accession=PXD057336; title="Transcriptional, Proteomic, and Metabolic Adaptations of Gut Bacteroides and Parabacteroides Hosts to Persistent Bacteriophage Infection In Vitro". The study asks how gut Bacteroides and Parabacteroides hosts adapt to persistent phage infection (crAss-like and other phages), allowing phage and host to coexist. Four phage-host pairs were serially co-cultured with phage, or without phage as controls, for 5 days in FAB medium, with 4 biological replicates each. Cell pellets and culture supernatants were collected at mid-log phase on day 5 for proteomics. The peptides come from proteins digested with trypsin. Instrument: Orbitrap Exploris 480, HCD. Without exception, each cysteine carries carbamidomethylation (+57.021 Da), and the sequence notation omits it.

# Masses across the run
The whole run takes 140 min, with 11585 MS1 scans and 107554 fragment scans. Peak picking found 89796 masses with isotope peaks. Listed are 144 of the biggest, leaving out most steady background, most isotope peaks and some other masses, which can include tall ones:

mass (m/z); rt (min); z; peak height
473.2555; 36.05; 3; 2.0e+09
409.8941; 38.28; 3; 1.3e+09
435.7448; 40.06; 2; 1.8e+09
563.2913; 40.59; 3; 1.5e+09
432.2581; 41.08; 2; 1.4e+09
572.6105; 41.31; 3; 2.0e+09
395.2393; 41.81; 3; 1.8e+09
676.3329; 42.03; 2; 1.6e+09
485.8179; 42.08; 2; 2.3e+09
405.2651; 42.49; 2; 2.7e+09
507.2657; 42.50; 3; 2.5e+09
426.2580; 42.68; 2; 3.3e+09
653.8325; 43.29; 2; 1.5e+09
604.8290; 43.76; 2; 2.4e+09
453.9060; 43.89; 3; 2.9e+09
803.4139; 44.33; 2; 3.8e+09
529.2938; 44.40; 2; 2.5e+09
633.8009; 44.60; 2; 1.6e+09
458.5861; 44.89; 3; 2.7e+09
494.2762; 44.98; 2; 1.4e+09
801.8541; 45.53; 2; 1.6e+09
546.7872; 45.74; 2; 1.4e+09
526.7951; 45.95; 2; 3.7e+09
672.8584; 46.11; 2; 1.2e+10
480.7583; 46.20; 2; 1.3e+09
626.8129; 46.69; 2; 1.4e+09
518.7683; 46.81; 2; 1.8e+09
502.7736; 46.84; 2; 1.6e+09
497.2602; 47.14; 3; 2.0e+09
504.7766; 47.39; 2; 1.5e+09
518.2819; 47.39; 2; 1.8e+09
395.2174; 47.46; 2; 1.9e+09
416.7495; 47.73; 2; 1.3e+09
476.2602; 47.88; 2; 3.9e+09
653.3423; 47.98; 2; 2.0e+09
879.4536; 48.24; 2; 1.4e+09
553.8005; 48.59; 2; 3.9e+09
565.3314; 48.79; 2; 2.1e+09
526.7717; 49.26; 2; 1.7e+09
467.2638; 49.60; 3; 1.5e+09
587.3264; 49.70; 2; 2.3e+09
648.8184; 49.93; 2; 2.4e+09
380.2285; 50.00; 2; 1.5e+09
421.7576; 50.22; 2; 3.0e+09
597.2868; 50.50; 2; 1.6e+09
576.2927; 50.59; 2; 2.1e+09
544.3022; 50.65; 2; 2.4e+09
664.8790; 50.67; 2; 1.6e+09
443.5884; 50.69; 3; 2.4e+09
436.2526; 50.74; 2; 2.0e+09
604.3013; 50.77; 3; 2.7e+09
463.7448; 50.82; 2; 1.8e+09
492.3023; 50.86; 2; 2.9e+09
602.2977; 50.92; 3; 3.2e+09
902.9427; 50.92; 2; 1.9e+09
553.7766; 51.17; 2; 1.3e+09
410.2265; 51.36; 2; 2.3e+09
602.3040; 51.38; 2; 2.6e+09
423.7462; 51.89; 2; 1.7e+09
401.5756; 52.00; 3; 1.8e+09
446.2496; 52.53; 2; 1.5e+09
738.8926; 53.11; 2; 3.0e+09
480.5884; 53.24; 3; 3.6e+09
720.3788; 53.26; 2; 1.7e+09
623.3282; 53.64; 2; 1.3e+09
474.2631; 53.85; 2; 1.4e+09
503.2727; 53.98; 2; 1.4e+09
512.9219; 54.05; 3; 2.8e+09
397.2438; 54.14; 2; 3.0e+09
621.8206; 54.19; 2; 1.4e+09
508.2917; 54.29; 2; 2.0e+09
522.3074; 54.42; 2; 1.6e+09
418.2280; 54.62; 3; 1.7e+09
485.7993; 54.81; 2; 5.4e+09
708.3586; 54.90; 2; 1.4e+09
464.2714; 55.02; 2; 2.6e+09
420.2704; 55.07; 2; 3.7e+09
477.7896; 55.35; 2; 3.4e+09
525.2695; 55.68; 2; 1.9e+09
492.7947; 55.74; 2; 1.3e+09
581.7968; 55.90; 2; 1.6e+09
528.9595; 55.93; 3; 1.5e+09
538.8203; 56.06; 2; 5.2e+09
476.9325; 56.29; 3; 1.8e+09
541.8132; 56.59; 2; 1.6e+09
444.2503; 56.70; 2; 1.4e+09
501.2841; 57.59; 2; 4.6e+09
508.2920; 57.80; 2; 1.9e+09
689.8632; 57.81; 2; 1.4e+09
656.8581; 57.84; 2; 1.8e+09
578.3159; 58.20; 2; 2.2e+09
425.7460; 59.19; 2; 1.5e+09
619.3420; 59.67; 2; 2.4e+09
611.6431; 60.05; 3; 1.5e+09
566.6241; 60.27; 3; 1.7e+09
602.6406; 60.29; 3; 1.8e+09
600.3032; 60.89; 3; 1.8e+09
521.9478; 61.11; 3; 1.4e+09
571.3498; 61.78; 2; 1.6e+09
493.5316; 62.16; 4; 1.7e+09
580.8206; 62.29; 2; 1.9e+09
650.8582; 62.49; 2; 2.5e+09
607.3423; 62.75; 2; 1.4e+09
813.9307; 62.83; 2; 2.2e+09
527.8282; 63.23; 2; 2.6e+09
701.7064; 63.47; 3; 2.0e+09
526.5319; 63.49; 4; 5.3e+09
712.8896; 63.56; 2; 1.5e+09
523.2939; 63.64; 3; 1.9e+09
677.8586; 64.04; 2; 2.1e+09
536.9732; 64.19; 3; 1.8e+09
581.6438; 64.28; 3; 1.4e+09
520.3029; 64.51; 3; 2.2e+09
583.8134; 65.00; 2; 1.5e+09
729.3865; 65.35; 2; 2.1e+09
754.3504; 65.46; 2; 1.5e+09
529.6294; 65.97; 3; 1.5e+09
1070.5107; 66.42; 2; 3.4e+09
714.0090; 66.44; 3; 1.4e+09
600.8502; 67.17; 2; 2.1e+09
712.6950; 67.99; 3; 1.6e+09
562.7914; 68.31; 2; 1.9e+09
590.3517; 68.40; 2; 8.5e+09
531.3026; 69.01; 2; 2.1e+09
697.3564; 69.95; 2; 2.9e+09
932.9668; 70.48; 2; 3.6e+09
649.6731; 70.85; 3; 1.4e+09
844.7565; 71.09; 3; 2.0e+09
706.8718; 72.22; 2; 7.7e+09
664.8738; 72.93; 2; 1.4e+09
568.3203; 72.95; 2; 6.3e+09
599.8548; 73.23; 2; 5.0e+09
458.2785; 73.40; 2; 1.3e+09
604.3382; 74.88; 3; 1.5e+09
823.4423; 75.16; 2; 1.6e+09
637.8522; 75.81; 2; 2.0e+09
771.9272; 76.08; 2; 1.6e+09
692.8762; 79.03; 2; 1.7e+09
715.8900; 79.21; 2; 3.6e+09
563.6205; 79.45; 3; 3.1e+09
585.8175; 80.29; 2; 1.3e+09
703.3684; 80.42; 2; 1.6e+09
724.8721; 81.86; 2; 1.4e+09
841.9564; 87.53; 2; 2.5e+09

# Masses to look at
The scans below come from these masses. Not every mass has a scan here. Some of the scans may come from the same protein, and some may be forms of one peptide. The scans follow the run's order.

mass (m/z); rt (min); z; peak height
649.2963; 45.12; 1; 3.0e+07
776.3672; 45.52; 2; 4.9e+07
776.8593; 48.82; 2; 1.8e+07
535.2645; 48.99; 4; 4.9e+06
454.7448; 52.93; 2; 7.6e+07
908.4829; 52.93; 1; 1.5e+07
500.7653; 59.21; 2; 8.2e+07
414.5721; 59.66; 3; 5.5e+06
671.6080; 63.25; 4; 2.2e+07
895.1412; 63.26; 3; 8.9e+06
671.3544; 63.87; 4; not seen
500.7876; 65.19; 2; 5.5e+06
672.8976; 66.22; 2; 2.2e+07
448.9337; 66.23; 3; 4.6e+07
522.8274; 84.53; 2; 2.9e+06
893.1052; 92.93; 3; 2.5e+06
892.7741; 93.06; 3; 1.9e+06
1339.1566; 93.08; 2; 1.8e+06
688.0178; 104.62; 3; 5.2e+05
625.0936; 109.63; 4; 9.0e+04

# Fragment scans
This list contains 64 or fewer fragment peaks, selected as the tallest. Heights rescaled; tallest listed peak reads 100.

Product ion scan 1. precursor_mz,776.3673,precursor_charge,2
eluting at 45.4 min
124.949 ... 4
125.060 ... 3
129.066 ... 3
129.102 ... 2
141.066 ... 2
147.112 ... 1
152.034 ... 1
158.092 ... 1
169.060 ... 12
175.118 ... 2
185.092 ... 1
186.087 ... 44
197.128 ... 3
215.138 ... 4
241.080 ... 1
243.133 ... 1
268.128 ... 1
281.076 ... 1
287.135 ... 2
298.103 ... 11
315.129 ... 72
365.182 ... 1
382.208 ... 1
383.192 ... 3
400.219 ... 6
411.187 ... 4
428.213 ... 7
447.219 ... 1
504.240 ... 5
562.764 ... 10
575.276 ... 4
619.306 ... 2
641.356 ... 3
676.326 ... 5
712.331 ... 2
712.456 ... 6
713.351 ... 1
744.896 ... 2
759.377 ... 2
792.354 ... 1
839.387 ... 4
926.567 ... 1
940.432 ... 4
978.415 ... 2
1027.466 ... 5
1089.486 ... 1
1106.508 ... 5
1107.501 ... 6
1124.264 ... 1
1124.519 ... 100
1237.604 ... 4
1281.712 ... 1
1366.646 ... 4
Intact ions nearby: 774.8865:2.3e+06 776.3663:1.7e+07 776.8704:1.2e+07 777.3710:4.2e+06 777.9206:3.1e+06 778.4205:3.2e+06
Candidate: GQEIPSTYTAGNGEK
P(correct): 0.99
Protein: Fibrobacter succinogenes major paralogous domain-containing protein (DWX27_07370, A0A412PB09, Bacteroides intestinalis)
Assignments: 147.11 is y(1), 447.22 is y(4), 504.24 is y(5), 575.28 is y(6), 676.33 is y(7), 839.39 is y(8), 940.43 is y(9), 1027.47 is y(10), 1124.52 is y(11), 562.76 is y(11)^2, 1237.60 is y(12), 619.31 is y(12)^2, 1366.65 is y(13), 186.09 is b(2), 315.13 is b(3), 428.21 is b(4), 713.35 is b(7), 129.10 is y(1)-18, 1106.51 is y(11)-18, 1107.50 is y(11)-17, 169.06 is b(2)-17, 298.10 is b(3)-17, 411.19 is b(4)-17, 158.09 is a(2), 287.14 is a(3), 400.22 is a(4), 129.07 is int AG, 185.09 is int PS, 215.14 is int EI-28, 243.13 is int EI

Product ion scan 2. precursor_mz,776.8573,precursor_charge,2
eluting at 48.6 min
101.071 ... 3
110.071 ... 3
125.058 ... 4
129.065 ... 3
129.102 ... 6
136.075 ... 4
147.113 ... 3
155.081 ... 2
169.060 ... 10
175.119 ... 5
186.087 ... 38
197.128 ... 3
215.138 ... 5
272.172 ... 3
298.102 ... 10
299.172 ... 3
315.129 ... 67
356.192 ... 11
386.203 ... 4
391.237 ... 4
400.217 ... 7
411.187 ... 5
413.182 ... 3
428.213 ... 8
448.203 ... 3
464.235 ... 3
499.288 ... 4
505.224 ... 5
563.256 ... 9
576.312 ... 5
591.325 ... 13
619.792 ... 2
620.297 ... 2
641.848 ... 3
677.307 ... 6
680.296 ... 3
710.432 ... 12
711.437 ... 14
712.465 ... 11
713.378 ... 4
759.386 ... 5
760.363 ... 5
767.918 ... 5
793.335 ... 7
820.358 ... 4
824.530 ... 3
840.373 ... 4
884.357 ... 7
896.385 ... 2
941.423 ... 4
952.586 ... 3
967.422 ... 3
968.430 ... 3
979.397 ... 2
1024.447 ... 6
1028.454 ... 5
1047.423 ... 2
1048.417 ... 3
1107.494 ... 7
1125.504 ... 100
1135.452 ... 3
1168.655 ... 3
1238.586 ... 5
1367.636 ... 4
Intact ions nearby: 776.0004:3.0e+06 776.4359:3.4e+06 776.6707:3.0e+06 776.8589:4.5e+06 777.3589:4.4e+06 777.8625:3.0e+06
Compared with scan 1, the neutral mass is about 0.98 Da heavier. The peaks in common include scan 1's b(2), b(3), b(4) and y(1). Shifted by that mass: scan 1's y(4) to 448.20, y(5) to 505.22, y(7) to 677.31, y(8) to 840.37, y(9) to 941.42.
Candidate: GQEIPSTYTAGN(deam)GEK
P(correct): 0.95
Protein: Fibrobacter succinogenes major paralogous domain-containing protein (DWX27_07370, A0A412PB09, Bacteroides intestinalis)
Assignments: 147.11 is y(1), 448.20 is y(4), 505.22 is y(5), 677.31 is y(7), 840.37 is y(8), 941.42 is y(9), 1028.45 is y(10), 1125.50 is y(11), 563.26 is y(11)^2, 1238.59 is y(12), 619.79 is y(12)^2, 1367.64 is y(13), 186.09 is b(2), 315.13 is b(3), 428.21 is b(4), 129.10 is y(1)-18, 1107.49 is y(11)-18, 169.06 is b(2)-17, 298.10 is b(3)-17, 411.19 is b(4)-17, 400.22 is a(4), 129.07 is int AG, 101.07 is imm(Q), 136.08 is imm(Y), 620.30 is y(12)^2 13C

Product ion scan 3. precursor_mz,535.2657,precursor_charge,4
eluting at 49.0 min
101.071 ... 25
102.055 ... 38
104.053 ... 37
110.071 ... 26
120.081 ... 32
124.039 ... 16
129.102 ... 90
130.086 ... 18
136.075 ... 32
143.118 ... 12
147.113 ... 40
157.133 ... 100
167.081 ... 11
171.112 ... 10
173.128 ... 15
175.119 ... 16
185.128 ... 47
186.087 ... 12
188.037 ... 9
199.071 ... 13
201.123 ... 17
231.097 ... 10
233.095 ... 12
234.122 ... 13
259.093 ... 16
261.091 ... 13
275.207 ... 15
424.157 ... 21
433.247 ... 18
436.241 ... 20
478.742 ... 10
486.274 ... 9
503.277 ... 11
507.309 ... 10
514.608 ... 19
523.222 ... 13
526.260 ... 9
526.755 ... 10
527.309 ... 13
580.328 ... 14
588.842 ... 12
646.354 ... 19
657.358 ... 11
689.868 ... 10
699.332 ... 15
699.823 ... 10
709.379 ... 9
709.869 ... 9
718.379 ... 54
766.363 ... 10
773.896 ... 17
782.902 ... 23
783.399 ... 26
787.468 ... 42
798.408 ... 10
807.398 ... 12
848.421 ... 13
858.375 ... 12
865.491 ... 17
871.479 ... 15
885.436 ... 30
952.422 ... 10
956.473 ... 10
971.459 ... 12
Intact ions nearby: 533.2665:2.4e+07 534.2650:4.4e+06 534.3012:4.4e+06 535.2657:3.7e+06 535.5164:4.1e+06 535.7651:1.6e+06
Candidate: EEILDERAREFAFEEVR
P(correct): 0.45
Runners-up: DNTEIFQFERLM(ox)VHTNK 0.05
Another sequence also explains some of the peaks.
Protein: Starch-binding associating with outer membrane (SAMN04487924_10854, A0A1H4C529, Bacteroides xylanisolvens), if the peptide is right
Assignments for the first candidate: 175.12 is y(1), 259.09 is b(2), 885.44 is b(7), 956.47 is b(8), 478.74 is b(8)^2, 102.06 is a(1), 231.10 is a(2), 120.08 is imm(F)

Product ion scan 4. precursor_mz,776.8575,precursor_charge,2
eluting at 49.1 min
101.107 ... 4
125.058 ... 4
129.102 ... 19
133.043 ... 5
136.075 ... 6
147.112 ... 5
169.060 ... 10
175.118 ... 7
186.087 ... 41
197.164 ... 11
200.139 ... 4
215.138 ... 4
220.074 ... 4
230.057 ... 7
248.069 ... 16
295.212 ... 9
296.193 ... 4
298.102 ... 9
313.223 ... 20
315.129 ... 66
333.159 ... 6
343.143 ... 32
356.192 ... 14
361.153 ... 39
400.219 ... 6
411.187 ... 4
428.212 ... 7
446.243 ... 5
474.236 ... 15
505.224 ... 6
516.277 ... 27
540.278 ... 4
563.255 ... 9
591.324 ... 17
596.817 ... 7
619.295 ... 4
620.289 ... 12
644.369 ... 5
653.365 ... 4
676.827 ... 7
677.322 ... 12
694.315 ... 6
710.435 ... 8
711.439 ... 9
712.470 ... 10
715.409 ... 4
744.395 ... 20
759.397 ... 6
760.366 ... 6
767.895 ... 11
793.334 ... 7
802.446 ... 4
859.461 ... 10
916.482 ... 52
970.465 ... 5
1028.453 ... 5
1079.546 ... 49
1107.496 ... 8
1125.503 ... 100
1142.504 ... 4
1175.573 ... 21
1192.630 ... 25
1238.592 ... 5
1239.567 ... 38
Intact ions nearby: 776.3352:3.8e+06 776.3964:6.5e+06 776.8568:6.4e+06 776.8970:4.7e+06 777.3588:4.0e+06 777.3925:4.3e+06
The same precursor as scan 2 and at about the same time. Shared peaks include scan 2's b(3), b(4), y(1), y(5), y(10), y(11), y(11)^2 and y(12).
Candidate: GQEIPSTYTAGN(deam)GEK
P(correct): 0.90
Protein: Fibrobacter succinogenes major paralogous domain-containing protein (DWX27_07370, A0A412PB09, Bacteroides intestinalis)
Assignments: 147.11 is y(1), 505.22 is y(5), 1028.45 is y(10), 1125.50 is y(11), 563.26 is y(11)^2, 1238.59 is y(12), 186.09 is b(2), 315.13 is b(3), 428.21 is b(4), 129.10 is y(1)-18, 1107.50 is y(11)-18, 169.06 is b(2)-17, 298.10 is b(3)-17, 411.19 is b(4)-17, 400.22 is a(4), 101.11 is imm(K), 136.08 is imm(Y)

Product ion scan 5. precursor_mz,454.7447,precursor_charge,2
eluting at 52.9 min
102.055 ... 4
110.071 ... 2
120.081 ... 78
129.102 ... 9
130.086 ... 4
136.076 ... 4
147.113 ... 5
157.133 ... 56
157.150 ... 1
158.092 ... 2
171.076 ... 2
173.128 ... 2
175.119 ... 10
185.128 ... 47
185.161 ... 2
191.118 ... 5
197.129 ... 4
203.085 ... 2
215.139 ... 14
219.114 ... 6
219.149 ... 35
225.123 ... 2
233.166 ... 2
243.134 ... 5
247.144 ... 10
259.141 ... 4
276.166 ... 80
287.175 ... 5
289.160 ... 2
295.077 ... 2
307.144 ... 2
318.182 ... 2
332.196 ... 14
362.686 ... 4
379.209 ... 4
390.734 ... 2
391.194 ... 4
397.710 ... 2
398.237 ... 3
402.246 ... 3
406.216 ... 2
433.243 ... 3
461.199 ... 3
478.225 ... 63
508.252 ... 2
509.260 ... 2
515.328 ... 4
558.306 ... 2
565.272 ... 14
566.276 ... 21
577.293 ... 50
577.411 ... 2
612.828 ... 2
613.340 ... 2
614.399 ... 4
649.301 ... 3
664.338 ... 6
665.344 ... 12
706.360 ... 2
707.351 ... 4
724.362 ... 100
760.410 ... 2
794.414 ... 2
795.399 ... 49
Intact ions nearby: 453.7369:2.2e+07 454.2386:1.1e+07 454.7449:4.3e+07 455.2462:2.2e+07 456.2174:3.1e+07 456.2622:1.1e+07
Candidate: LAFVSDTR
P(correct): 0.99
Protein: Fibrobacter succinogenes major paralogous domain-containing protein (DWX27_07370, A0A412PB09, Bacteroides intestinalis)
Assignments: 175.12 is y(1), 276.17 is y(2), 391.19 is y(3), 478.23 is y(4), 577.29 is y(5), 724.36 is y(6), 362.69 is y(6)^2, 795.40 is y(7), 185.13 is b(2), 332.20 is b(3), 158.09 is y(1)-17, 259.14 is y(2)-17, 461.20 is y(4)-17, 157.13 is a(2), 191.12 is int AF-28, 219.11 is int AF, 219.15 is int FV-28, 247.14 is int FV, 318.18 is int AFV, 120.08 is imm(F)

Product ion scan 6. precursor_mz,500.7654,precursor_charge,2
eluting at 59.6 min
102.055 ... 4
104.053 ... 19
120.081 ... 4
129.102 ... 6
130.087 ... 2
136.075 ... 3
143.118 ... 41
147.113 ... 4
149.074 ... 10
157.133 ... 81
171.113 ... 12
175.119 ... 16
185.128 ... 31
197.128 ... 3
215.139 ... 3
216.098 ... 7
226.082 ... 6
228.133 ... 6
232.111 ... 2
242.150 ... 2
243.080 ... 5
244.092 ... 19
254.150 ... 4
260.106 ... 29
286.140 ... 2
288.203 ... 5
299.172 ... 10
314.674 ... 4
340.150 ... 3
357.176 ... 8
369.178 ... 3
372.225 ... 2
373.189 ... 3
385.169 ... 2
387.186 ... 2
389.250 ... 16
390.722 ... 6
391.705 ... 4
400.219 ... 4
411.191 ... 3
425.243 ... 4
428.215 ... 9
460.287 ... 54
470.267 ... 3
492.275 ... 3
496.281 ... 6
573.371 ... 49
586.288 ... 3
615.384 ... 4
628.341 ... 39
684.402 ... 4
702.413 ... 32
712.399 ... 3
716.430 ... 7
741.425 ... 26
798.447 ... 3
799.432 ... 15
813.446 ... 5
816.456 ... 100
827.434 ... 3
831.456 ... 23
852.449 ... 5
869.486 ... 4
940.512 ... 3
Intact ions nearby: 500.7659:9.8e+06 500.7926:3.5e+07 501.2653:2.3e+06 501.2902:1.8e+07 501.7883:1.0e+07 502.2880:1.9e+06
Candidate: MQLPNIER
P(correct): 0.95
Protein: Fibrobacter succinogenes major paralogous domain-containing protein (DWX27_07370, A0A412PB09, Bacteroides intestinalis)
Assignments: 175.12 is y(1), 628.34 is y(5), 314.67 is y(5)^2, 741.43 is y(6), 869.49 is y(7), 260.11 is b(2), 373.19 is b(3), 400.22 is y(3)-17, 852.45 is y(7)-17, 243.08 is b(2)-17, 232.11 is a(2), 102.06 is imm(E), 104.05 is imm(M)
Another precursor seems to contribute: ALNELATLR [z=2] - 185.13 is b(2), 288.20 is y(2), 299.17 is b(3), 389.25 is y(3), 428.22 is b(4), 460.29 is y(4), 573.37 is y(5), 702.41 is y(6), 816.46 is y(7)

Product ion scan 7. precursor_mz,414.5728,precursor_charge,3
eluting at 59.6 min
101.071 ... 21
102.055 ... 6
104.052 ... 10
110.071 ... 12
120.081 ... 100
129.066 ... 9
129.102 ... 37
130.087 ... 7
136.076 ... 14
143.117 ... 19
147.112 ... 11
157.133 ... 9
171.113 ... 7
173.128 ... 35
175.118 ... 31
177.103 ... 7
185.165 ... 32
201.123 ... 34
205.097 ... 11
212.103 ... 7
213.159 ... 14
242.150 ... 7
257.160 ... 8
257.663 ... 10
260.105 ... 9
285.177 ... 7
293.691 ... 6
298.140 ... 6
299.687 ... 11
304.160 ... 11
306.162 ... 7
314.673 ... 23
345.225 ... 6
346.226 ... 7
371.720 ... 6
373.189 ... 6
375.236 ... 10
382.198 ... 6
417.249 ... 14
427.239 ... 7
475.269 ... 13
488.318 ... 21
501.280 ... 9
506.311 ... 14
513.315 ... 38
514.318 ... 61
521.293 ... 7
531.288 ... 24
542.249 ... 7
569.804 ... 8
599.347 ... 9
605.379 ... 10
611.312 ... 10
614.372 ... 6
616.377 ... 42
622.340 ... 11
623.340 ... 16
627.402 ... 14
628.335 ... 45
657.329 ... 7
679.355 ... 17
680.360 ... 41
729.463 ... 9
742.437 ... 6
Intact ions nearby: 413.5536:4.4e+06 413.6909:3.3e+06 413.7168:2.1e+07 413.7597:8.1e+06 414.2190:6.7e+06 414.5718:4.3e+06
Against scan 6, the neutral mass is about 241.18 Da heavier. Recurring here: that scan's y(1), y(5) and y(5)^2. Shifted by that mass: that scan's b(2) to 501.28 (b(4) here), b(3) to 614.37 (b(5) here).
Candidate: LKMQLPNIER
P(correct): 0.99
Protein: Fibrobacter succinogenes major paralogous domain-containing protein (DWX27_07370, A0A412PB09, Bacteroides intestinalis)
Assignments: 175.12 is y(1), 304.16 is y(2), 417.25 is y(3), 531.29 is y(4), 628.34 is y(5), 314.67 is y(5)^2, 501.28 is b(4), 614.37 is b(5), 611.31 is y(5)-17, 306.16 is y(5)-17^2, 345.23 is a(3), 101.07 is imm(Q), 102.06 is imm(E), 104.05 is imm(M)

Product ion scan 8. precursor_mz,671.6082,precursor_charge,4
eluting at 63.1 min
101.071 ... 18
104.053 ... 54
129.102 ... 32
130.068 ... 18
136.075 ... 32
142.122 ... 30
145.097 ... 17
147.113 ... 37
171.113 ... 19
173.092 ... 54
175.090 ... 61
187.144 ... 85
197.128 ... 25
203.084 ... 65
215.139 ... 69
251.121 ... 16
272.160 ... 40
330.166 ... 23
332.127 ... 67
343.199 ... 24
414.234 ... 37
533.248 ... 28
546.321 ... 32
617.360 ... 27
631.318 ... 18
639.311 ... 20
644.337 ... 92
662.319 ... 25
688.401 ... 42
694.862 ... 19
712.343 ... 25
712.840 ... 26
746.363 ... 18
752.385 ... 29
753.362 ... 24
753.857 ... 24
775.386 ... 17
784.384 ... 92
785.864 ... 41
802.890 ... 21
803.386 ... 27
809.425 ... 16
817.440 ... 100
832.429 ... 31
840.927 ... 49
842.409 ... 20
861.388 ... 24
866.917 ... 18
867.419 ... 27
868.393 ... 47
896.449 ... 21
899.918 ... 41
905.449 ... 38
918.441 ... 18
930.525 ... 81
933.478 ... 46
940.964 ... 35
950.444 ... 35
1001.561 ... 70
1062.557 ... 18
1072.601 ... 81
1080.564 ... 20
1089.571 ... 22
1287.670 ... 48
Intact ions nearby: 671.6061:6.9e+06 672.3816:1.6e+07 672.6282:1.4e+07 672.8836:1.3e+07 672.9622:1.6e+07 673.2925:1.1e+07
Candidate: ITATLHVGEGTLTTPTGVTGTQHYVK with an M+1 precursor
P(correct): 0.90
Protein: Fibrobacter succinogenes major paralogous domain-containing protein (DWX27_07370, A0A412PB09, Bacteroides intestinalis)
Assignments: 147.11 is y(1), 832.43 is y(7), 933.48 is y(8), 1089.57 is y(10), 1287.67 is y(12), 644.34 is y(12)^2, 694.86 is y(13)^2, 215.14 is b(2), 1080.56 is b(11), 129.10 is y(1)-18, 197.13 is b(2)-18, 1062.56 is b(11)-18, 187.14 is a(2), 272.16 is int GTL, 101.07 is imm(Q), 136.08 is imm(Y)

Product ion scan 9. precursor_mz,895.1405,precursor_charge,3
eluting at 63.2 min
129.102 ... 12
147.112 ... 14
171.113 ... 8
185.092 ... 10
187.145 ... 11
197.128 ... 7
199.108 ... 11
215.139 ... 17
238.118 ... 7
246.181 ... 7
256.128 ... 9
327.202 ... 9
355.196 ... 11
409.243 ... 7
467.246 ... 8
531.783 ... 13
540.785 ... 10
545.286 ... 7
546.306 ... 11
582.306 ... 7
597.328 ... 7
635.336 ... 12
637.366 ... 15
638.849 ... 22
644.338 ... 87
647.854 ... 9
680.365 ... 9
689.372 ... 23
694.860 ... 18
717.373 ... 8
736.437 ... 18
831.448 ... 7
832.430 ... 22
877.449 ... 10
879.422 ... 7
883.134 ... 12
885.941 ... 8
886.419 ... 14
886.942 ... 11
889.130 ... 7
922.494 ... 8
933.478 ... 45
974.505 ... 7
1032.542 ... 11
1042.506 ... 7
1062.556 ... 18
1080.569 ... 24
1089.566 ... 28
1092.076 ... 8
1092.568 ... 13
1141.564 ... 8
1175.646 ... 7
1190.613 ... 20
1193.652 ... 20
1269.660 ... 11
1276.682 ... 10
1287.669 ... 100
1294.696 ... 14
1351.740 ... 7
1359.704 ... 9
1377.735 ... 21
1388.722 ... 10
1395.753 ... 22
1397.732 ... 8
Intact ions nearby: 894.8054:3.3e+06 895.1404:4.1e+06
Candidate: ITATLHVGEGTLTTPTGVTGTQHYVK with an M+1 precursor
P(correct): 0.99
Protein: Fibrobacter succinogenes major paralogous domain-containing protein (DWX27_07370, A0A412PB09, Bacteroides intestinalis)
Assignments: 147.11 is y(1), 246.18 is y(2), 409.24 is y(3), 546.31 is y(4), 832.43 is y(7), 933.48 is y(8), 467.25 is y(8)^2, 1032.54 is y(9), 1089.57 is y(10), 545.29 is y(10)^2, 1190.61 is y(11), 1287.67 is y(12), 644.34 is y(12)^2, 1388.72 is y(13), 694.86 is y(13)^2, 215.14 is b(2), 637.37 is b(6), 736.44 is b(7), 922.49 is b(9), 1080.57 is b(11), 540.79 is b(11)^2, 1193.65 is b(12), 597.33 is b(12)^2, 1294.70 is b(13), 647.85 is b(13)^2, 1395.75 is b(14), 129.10 is y(1)-18, 1269.66 is y(12)-18, 635.34 is y(12)-18^2, 197.13 is b(2)-18, 1062.56 is b(11)-18, 531.78 is b(11)-18^2, 1175.65 is b(12)-18, 1276.68 is b(13)-18, 638.85 is b(13)-18^2, 1377.74 is b(14)-18, 689.37 is b(14)-18^2, 187.15 is a(2), 889.13 is parent-17^3, 171.11 is int TP-28, 199.11 is int TP, 238.12 is int PTG-18, 256.13 is int PTG, 355.20 is int PTGV

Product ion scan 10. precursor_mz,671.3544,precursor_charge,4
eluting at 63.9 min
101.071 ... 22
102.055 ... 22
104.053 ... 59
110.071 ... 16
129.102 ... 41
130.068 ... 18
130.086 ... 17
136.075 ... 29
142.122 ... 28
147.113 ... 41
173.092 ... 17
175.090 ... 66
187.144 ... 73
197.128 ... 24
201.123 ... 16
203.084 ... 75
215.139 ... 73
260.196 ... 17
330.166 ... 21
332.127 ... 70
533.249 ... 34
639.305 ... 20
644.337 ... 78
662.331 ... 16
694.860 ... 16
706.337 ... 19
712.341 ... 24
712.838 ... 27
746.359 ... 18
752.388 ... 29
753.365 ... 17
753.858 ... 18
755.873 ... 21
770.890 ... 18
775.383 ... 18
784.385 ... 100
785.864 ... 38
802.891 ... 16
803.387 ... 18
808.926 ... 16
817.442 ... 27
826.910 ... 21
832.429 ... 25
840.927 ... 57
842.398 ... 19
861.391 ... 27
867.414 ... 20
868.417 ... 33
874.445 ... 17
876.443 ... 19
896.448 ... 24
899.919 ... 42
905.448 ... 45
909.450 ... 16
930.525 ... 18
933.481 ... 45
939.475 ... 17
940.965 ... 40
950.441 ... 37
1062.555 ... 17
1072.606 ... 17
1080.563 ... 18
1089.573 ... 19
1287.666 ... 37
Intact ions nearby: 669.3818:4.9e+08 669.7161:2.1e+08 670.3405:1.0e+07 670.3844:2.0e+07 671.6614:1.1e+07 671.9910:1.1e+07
Candidate: ITATLHVGEGTLTTPTGVTGTQHYVK
P(correct): 0.90
Protein: Fibrobacter succinogenes major paralogous domain-containing protein (DWX27_07370, A0A412PB09, Bacteroides intestinalis)
Assignments: 147.11 is y(1), 832.43 is y(7), 933.48 is y(8), 1089.57 is y(10), 1287.67 is y(12), 644.34 is y(12)^2, 694.86 is y(13)^2, 215.14 is b(2), 1080.56 is b(11), 129.10 is y(1)-18, 130.09 is y(1)-17, 197.13 is b(2)-18, 1062.56 is b(11)-18, 187.14 is a(2), 101.07 is imm(Q), 102.06 is imm(E), 110.07 is imm(H), 136.08 is imm(Y)
Another precursor seems to contribute: MAELGTQLAHVDGGVPNM(ox)R [z=3] - 203.08 is b(2), 332.13 is b(3), 533.25 is y(4), 746.36 is y(7), 861.39 is y(8)

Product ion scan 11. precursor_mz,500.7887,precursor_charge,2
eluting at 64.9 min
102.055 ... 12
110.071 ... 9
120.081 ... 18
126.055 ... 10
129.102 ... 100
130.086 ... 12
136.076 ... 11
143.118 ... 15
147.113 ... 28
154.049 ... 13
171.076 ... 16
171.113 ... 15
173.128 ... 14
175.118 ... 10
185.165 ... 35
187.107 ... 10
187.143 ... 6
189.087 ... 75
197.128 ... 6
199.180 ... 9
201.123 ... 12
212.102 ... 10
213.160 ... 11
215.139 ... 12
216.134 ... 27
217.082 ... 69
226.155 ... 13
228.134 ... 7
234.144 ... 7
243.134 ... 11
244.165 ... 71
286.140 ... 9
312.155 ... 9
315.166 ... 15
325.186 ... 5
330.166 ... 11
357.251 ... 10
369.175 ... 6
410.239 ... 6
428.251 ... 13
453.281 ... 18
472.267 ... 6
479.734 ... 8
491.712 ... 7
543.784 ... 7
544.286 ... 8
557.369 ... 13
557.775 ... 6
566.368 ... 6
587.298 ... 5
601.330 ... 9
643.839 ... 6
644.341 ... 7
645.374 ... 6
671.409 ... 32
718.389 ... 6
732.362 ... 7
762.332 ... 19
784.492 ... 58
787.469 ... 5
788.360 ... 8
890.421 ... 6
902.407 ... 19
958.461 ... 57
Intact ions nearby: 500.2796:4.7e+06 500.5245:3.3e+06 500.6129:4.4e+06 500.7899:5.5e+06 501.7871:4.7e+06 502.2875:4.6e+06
Candidate: SELNSLLPK
P(correct): 0.99
Protein: Fibrobacter succinogenes major paralogous domain-containing protein (DWX27_07370, A0A412PB09, Bacteroides intestinalis)
Assignments: 147.11 is y(1), 244.17 is y(2), 357.25 is y(3), 557.37 is y(5), 671.41 is y(6), 784.49 is y(7), 217.08 is b(2), 330.17 is b(3), 129.10 is y(1)-18, 130.09 is y(1)-17, 226.16 is y(2)-18, 312.16 is b(3)-18, 189.09 is a(2), 315.17 is int LNS, 428.25 is int LNSL, 102.06 is imm(E)

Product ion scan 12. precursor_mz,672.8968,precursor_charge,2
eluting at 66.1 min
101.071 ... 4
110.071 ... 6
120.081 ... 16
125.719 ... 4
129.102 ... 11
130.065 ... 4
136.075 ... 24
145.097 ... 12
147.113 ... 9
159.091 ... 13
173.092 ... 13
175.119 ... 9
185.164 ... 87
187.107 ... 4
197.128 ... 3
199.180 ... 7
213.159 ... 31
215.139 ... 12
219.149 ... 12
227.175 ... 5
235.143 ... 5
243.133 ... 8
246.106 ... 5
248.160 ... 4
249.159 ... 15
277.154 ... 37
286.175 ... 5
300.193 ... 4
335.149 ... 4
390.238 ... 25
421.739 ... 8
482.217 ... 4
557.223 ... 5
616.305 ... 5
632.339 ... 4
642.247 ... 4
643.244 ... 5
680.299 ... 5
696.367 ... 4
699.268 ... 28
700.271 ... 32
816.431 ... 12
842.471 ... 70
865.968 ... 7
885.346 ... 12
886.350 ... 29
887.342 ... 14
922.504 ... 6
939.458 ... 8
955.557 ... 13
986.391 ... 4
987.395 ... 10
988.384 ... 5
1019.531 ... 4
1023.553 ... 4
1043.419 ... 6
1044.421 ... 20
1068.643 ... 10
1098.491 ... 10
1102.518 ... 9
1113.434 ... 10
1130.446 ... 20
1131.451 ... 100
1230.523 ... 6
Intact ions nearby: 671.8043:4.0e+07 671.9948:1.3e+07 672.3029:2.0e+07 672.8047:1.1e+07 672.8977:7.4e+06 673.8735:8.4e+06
Candidate: YLIIPLAGGKGDK
P(correct): 0.90
Protein: Fibrobacter succinogenes major paralogous domain-containing protein (DWX27_07370, A0A412PB09, Bacteroides intestinalis)
Assignments: 147.11 is y(1), 632.34 is y(7), 842.47 is y(9), 421.74 is y(9)^2, 955.56 is y(10), 1068.64 is y(11), 277.15 is b(2), 390.24 is b(3), 129.10 is y(1)-18, 249.16 is a(2), 136.08 is imm(Y)

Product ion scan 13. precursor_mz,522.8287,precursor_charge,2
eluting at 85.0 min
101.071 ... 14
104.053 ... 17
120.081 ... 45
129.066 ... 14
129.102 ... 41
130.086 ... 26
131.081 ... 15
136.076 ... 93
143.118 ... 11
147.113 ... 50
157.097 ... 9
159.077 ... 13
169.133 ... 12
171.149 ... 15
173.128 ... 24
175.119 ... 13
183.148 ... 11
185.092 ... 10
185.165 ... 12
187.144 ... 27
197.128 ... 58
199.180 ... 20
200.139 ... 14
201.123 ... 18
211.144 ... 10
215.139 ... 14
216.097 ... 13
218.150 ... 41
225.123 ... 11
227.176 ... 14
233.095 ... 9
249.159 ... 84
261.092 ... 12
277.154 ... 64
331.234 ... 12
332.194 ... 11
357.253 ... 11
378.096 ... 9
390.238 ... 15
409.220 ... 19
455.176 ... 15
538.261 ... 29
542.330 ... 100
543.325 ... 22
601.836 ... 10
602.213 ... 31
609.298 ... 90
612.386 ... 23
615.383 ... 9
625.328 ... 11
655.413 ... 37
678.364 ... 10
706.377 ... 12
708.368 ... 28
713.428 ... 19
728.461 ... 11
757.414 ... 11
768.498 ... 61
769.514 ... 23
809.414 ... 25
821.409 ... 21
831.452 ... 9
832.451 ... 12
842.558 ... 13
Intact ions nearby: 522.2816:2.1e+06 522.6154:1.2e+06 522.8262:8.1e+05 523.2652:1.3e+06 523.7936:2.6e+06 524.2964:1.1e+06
Against scan 12, the neutral mass is about 300.14 Da lighter. Recurring here: scan 12's b(2), b(3) and y(1). Shifted by that mass: that scan's y(7) to 332.19 (y(4) here), y(9) to 542.33 (y(6) here), y(10) to 655.41 (y(7) here), y(11) to 768.50 (y(8) here).
Candidate: YLIIPLAGGK
P(correct): 0.99
Protein: Fibrobacter succinogenes major paralogous domain-containing protein (DWX27_07370, A0A412PB09, Bacteroides intestinalis)
Assignments: 147.11 is y(1), 332.19 is y(4), 542.33 is y(6), 655.41 is y(7), 768.50 is y(8), 277.15 is b(2), 390.24 is b(3), 129.10 is y(1)-18, 130.09 is y(1)-17, 249.16 is a(2), 136.08 is imm(Y)
Another precursor seems to contribute: QSVALSGLTVAESFR [z=3] - 175.12 is y(1), 216.10 is b(2), 409.22 is y(3), 538.26 is y(4), 609.30 is y(5), 708.37 is y(6), 809.41 is y(7)

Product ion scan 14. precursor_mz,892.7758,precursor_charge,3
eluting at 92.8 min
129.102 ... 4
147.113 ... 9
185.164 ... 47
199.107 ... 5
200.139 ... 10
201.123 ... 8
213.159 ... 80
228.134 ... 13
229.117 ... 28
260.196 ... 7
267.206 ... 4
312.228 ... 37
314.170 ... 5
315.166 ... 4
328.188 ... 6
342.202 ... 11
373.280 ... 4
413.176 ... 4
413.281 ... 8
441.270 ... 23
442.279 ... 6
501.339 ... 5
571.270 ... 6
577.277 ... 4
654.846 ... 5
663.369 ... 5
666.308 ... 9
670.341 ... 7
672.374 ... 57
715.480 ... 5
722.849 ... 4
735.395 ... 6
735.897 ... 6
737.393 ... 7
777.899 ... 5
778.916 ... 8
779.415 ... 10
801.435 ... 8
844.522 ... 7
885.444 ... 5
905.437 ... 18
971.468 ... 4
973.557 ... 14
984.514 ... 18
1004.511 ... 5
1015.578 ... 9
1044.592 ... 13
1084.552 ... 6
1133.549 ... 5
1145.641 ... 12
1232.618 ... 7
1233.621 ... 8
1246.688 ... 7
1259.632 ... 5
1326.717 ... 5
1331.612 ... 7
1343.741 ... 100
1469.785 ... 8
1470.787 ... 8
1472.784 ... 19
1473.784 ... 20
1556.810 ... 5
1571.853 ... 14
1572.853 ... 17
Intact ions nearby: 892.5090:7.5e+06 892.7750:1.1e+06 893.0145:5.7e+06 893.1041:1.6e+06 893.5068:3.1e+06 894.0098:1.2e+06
Candidate: IPEGVTVDYENNIVEVPATGVSDMK
P(correct): 0.90
Protein: Fibrobacter succinogenes major paralogous domain-containing protein (DWX27_07370, A0A412PB09, Bacteroides intestinalis)
Assignments: 147.11 is y(1), 905.44 is y(9), 1004.51 is y(10), 1133.55 is y(11), 1232.62 is y(12), 1331.61 is b(12), 129.10 is y(1)-18, 1233.62 is y(12) 13C
Another precursor seems to contribute: VIVEPTTAEETLQILK [z=2] - 213.16 is b(2), 260.20 is y(2), 312.23 is b(3), 373.28 is y(3), 441.27 is b(4), 501.34 is y(4), 973.56 is y(8), 1044.59 is y(9), 1145.64 is y(10), 1246.69 is y(11), 1343.74 is y(12), 1472.78 is y(13), 1571.85 is y(14)

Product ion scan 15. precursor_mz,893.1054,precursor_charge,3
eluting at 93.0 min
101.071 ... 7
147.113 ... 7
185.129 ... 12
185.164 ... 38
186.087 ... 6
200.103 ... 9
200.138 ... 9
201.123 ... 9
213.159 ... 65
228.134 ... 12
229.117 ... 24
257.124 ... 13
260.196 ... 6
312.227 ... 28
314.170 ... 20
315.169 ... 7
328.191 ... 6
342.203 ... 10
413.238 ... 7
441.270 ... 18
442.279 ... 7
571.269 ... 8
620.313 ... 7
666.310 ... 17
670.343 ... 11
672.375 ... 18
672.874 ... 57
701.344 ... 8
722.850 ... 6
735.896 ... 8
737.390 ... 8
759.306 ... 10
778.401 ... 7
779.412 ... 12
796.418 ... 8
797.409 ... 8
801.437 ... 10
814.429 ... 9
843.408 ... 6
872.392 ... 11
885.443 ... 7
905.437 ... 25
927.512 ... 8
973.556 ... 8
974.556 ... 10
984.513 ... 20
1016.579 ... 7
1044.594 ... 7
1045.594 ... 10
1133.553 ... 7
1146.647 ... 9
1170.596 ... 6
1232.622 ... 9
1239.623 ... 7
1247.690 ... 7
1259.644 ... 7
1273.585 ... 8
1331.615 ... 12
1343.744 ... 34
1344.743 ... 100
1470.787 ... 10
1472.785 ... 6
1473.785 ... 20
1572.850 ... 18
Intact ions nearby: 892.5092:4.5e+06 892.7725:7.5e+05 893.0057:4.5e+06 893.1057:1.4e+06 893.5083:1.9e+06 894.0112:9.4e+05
Candidate: IPEGVTVDYENNIVEVPATGVSDMK with an M+1 precursor
P(correct): 0.60
Protein: Fibrobacter succinogenes major paralogous domain-containing protein (DWX27_07370, A0A412PB09, Bacteroides intestinalis), if the peptide is right
Assignments: 147.11 is y(1), 905.44 is y(9), 1133.55 is y(11), 1232.62 is y(12), 1331.62 is b(12), 778.40 is y(15)-18^2, 843.41 is y(16)-17^2

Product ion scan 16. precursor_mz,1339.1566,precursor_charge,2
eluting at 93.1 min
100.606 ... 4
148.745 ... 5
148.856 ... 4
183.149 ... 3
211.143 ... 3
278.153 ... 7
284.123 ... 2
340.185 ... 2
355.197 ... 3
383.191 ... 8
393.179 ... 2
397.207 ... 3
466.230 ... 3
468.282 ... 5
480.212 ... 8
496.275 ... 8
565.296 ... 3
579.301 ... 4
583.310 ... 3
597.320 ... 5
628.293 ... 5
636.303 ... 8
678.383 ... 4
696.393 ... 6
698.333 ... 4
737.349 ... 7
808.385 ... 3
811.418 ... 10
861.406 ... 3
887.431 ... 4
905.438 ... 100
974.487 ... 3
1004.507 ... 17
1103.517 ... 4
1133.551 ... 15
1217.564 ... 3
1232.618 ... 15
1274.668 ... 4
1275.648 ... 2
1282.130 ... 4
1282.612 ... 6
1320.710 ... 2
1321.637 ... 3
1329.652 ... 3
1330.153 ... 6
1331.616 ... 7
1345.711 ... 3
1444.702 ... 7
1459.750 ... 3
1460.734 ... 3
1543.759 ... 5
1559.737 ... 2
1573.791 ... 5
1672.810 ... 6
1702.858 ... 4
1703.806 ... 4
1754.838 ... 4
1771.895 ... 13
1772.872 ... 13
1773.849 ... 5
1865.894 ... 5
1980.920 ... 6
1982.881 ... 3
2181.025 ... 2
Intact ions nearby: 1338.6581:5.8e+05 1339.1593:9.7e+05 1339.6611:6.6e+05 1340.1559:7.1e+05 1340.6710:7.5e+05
Candidate: IPEGVTVDYENNIVEVPATGVSDMK with an M+1 precursor
P(correct): 0.99
Protein: Fibrobacter succinogenes major paralogous domain-containing protein (DWX27_07370, A0A412PB09, Bacteroides intestinalis)
Assignments: 278.15 is y(2), 393.18 is y(3), 480.21 is y(4), 636.30 is y(6), 737.35 is y(7), 808.39 is y(8), 905.44 is y(9), 1004.51 is y(10), 1133.55 is y(11), 1232.62 is y(12), 1345.71 is y(13), 1459.75 is y(14), 1573.79 is y(15), 1865.89 is y(17), 1980.92 is y(18), 2181.03 is y(20), 1282.13 is y(24)^2, 211.14 is b(2), 340.19 is b(3), 397.21 is b(4), 496.28 is b(5), 597.32 is b(6), 696.39 is b(7), 811.42 is b(8), 974.49 is b(9), 1103.52 is b(10), 1217.56 is b(11), 1331.62 is b(12), 1444.70 is b(13), 1543.76 is b(14), 1672.81 is b(15), 1771.90 is b(16), 887.43 is y(9)-18, 678.38 is b(7)-18, 1754.84 is b(16)-17, 183.15 is a(2), 468.28 is a(5), 1329.65 is parent-18^2, 1330.15 is parent-17^2, 284.12 is int PEG, 383.19 is int PEGV, 583.31 is int PEGVTV

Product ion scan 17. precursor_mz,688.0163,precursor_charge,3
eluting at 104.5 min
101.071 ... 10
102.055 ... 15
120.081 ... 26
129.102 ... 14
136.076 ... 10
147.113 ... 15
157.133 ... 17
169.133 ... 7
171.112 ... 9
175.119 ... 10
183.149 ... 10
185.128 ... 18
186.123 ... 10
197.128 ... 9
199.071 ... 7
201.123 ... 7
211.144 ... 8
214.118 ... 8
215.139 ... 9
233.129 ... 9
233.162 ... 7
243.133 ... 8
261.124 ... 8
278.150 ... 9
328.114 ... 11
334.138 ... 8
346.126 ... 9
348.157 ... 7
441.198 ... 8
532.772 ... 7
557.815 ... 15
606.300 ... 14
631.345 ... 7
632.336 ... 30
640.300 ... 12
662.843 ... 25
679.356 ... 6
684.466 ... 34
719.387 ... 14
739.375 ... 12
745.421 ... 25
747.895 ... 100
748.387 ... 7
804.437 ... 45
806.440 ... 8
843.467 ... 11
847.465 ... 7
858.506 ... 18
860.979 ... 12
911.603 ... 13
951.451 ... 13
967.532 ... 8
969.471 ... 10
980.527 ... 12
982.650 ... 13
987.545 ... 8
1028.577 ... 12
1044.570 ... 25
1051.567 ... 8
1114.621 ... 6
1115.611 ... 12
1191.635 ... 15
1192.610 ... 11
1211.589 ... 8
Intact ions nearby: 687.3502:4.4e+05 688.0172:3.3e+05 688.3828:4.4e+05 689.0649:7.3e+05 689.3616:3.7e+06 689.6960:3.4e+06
Candidate: unknown
Part of the spectrum fits: ALFGELLSEIQR [z=2] - 175.12 is y(1), 185.13 is b(2), 631.35 is b(6), 632.34 is y(5), 745.42 is y(6), 858.51 is y(7), 987.55 is y(8), 1044.57 is y(9), 1191.64 is y(10)

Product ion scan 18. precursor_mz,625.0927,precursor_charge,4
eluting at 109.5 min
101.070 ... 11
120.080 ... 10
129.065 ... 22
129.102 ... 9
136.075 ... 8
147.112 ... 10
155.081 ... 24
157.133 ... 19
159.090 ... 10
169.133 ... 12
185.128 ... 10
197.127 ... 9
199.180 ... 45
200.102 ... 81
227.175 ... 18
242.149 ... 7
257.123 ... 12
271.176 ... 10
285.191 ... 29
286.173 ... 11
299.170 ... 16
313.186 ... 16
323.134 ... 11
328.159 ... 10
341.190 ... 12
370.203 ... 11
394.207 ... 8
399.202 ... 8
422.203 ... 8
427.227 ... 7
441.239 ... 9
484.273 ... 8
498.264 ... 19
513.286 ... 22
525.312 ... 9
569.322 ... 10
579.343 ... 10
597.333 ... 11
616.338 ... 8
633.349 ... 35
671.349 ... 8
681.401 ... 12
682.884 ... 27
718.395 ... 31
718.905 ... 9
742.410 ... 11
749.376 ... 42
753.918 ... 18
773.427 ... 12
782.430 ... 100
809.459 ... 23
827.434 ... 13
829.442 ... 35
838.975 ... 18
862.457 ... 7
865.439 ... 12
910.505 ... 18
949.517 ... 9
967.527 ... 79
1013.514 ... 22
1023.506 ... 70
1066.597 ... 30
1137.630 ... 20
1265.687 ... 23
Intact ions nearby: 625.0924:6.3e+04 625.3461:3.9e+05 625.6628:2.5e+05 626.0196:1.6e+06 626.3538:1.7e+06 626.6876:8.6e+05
Candidate: unassigned
Part of the spectrum fits: GAAIGAAVGAAVGTGAGVAIGHK [z=3] - 129.07 is b(2), 147.11 is y(1), 200.10 is b(3), 313.19 is b(4), 525.31 is y(5), 681.40 is y(7), 809.46 is y(9), 910.51 is y(10), 967.53 is y(11), 1066.60 is y(12), 1137.63 is y(13)

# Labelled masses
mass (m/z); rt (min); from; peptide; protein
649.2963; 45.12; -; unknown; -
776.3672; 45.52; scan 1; GQEIPSTYTAGNGEK; Fibrobacter succinogenes major paralogous domain-containing protein (A0A412PB09)
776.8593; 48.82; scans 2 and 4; GQEIPSTYTAGN(deam)GEK; Fibrobacter succinogenes major paralogous domain-containing protein (A0A412PB09)
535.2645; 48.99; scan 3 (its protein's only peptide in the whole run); EEILDERAREFAFEEVR (only a guess); Starch-binding associating with outer membrane (A0A1H4C529), if the peptide is right (rests on one peptide)
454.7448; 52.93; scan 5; LAFVSDTR; Fibrobacter succinogenes major paralogous domain-containing protein (A0A412PB09)
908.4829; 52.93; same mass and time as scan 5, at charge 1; LAFVSDTR; Fibrobacter succinogenes major paralogous domain-containing protein (A0A412PB09)
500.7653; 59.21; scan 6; MQLPNIER; Fibrobacter succinogenes major paralogous domain-containing protein (A0A412PB09)
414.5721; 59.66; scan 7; LKMQLPNIER; Fibrobacter succinogenes major paralogous domain-containing protein (A0A412PB09)
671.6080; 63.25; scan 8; ITATLHVGEGTLTTPTGVTGTQHYVK with an M+1 precursor; Fibrobacter succinogenes major paralogous domain-containing protein (A0A412PB09)
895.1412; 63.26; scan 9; ITATLHVGEGTLTTPTGVTGTQHYVK with an M+1 precursor; Fibrobacter succinogenes major paralogous domain-containing protein (A0A412PB09)
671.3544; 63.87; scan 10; ITATLHVGEGTLTTPTGVTGTQHYVK; Fibrobacter succinogenes major paralogous domain-containing protein (A0A412PB09)
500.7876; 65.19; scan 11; SELNSLLPK; Fibrobacter succinogenes major paralogous domain-containing protein (A0A412PB09)
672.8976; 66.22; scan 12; YLIIPLAGGKGDK; Fibrobacter succinogenes major paralogous domain-containing protein (A0A412PB09)
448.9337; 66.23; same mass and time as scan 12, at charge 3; YLIIPLAGGKGDK; Fibrobacter succinogenes major paralogous domain-containing protein (A0A412PB09)
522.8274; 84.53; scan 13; YLIIPLAGGK; Fibrobacter succinogenes major paralogous domain-containing protein (A0A412PB09)
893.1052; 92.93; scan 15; IPEGVTVDYENNIVEVPATGVSDMK with an M+1 precursor (uncertain); Fibrobacter succinogenes major paralogous domain-containing protein (A0A412PB09), if the peptide is right
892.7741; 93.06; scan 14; IPEGVTVDYENNIVEVPATGVSDMK; Fibrobacter succinogenes major paralogous domain-containing protein (A0A412PB09)
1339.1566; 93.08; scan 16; IPEGVTVDYENNIVEVPATGVSDMK with an M+1 precursor; Fibrobacter succinogenes major paralogous domain-containing protein (A0A412PB09)
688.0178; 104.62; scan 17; unknown; -
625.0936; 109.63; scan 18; unknown; -

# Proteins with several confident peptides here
- Scans 1, 2, 4, 5, 6, 7, 8, 9, 10, 11, 12, 13, 14 and 16: 9 peptides of Fibrobacter succinogenes major paralogous domain-containing protein (DWX27_07370, A0A412PB09, Bacteroides intestinalis). These scans cover residues 239-248, 297-329, 498-547 and 556-568 of its 628 residues. Scan 15 may belong here too.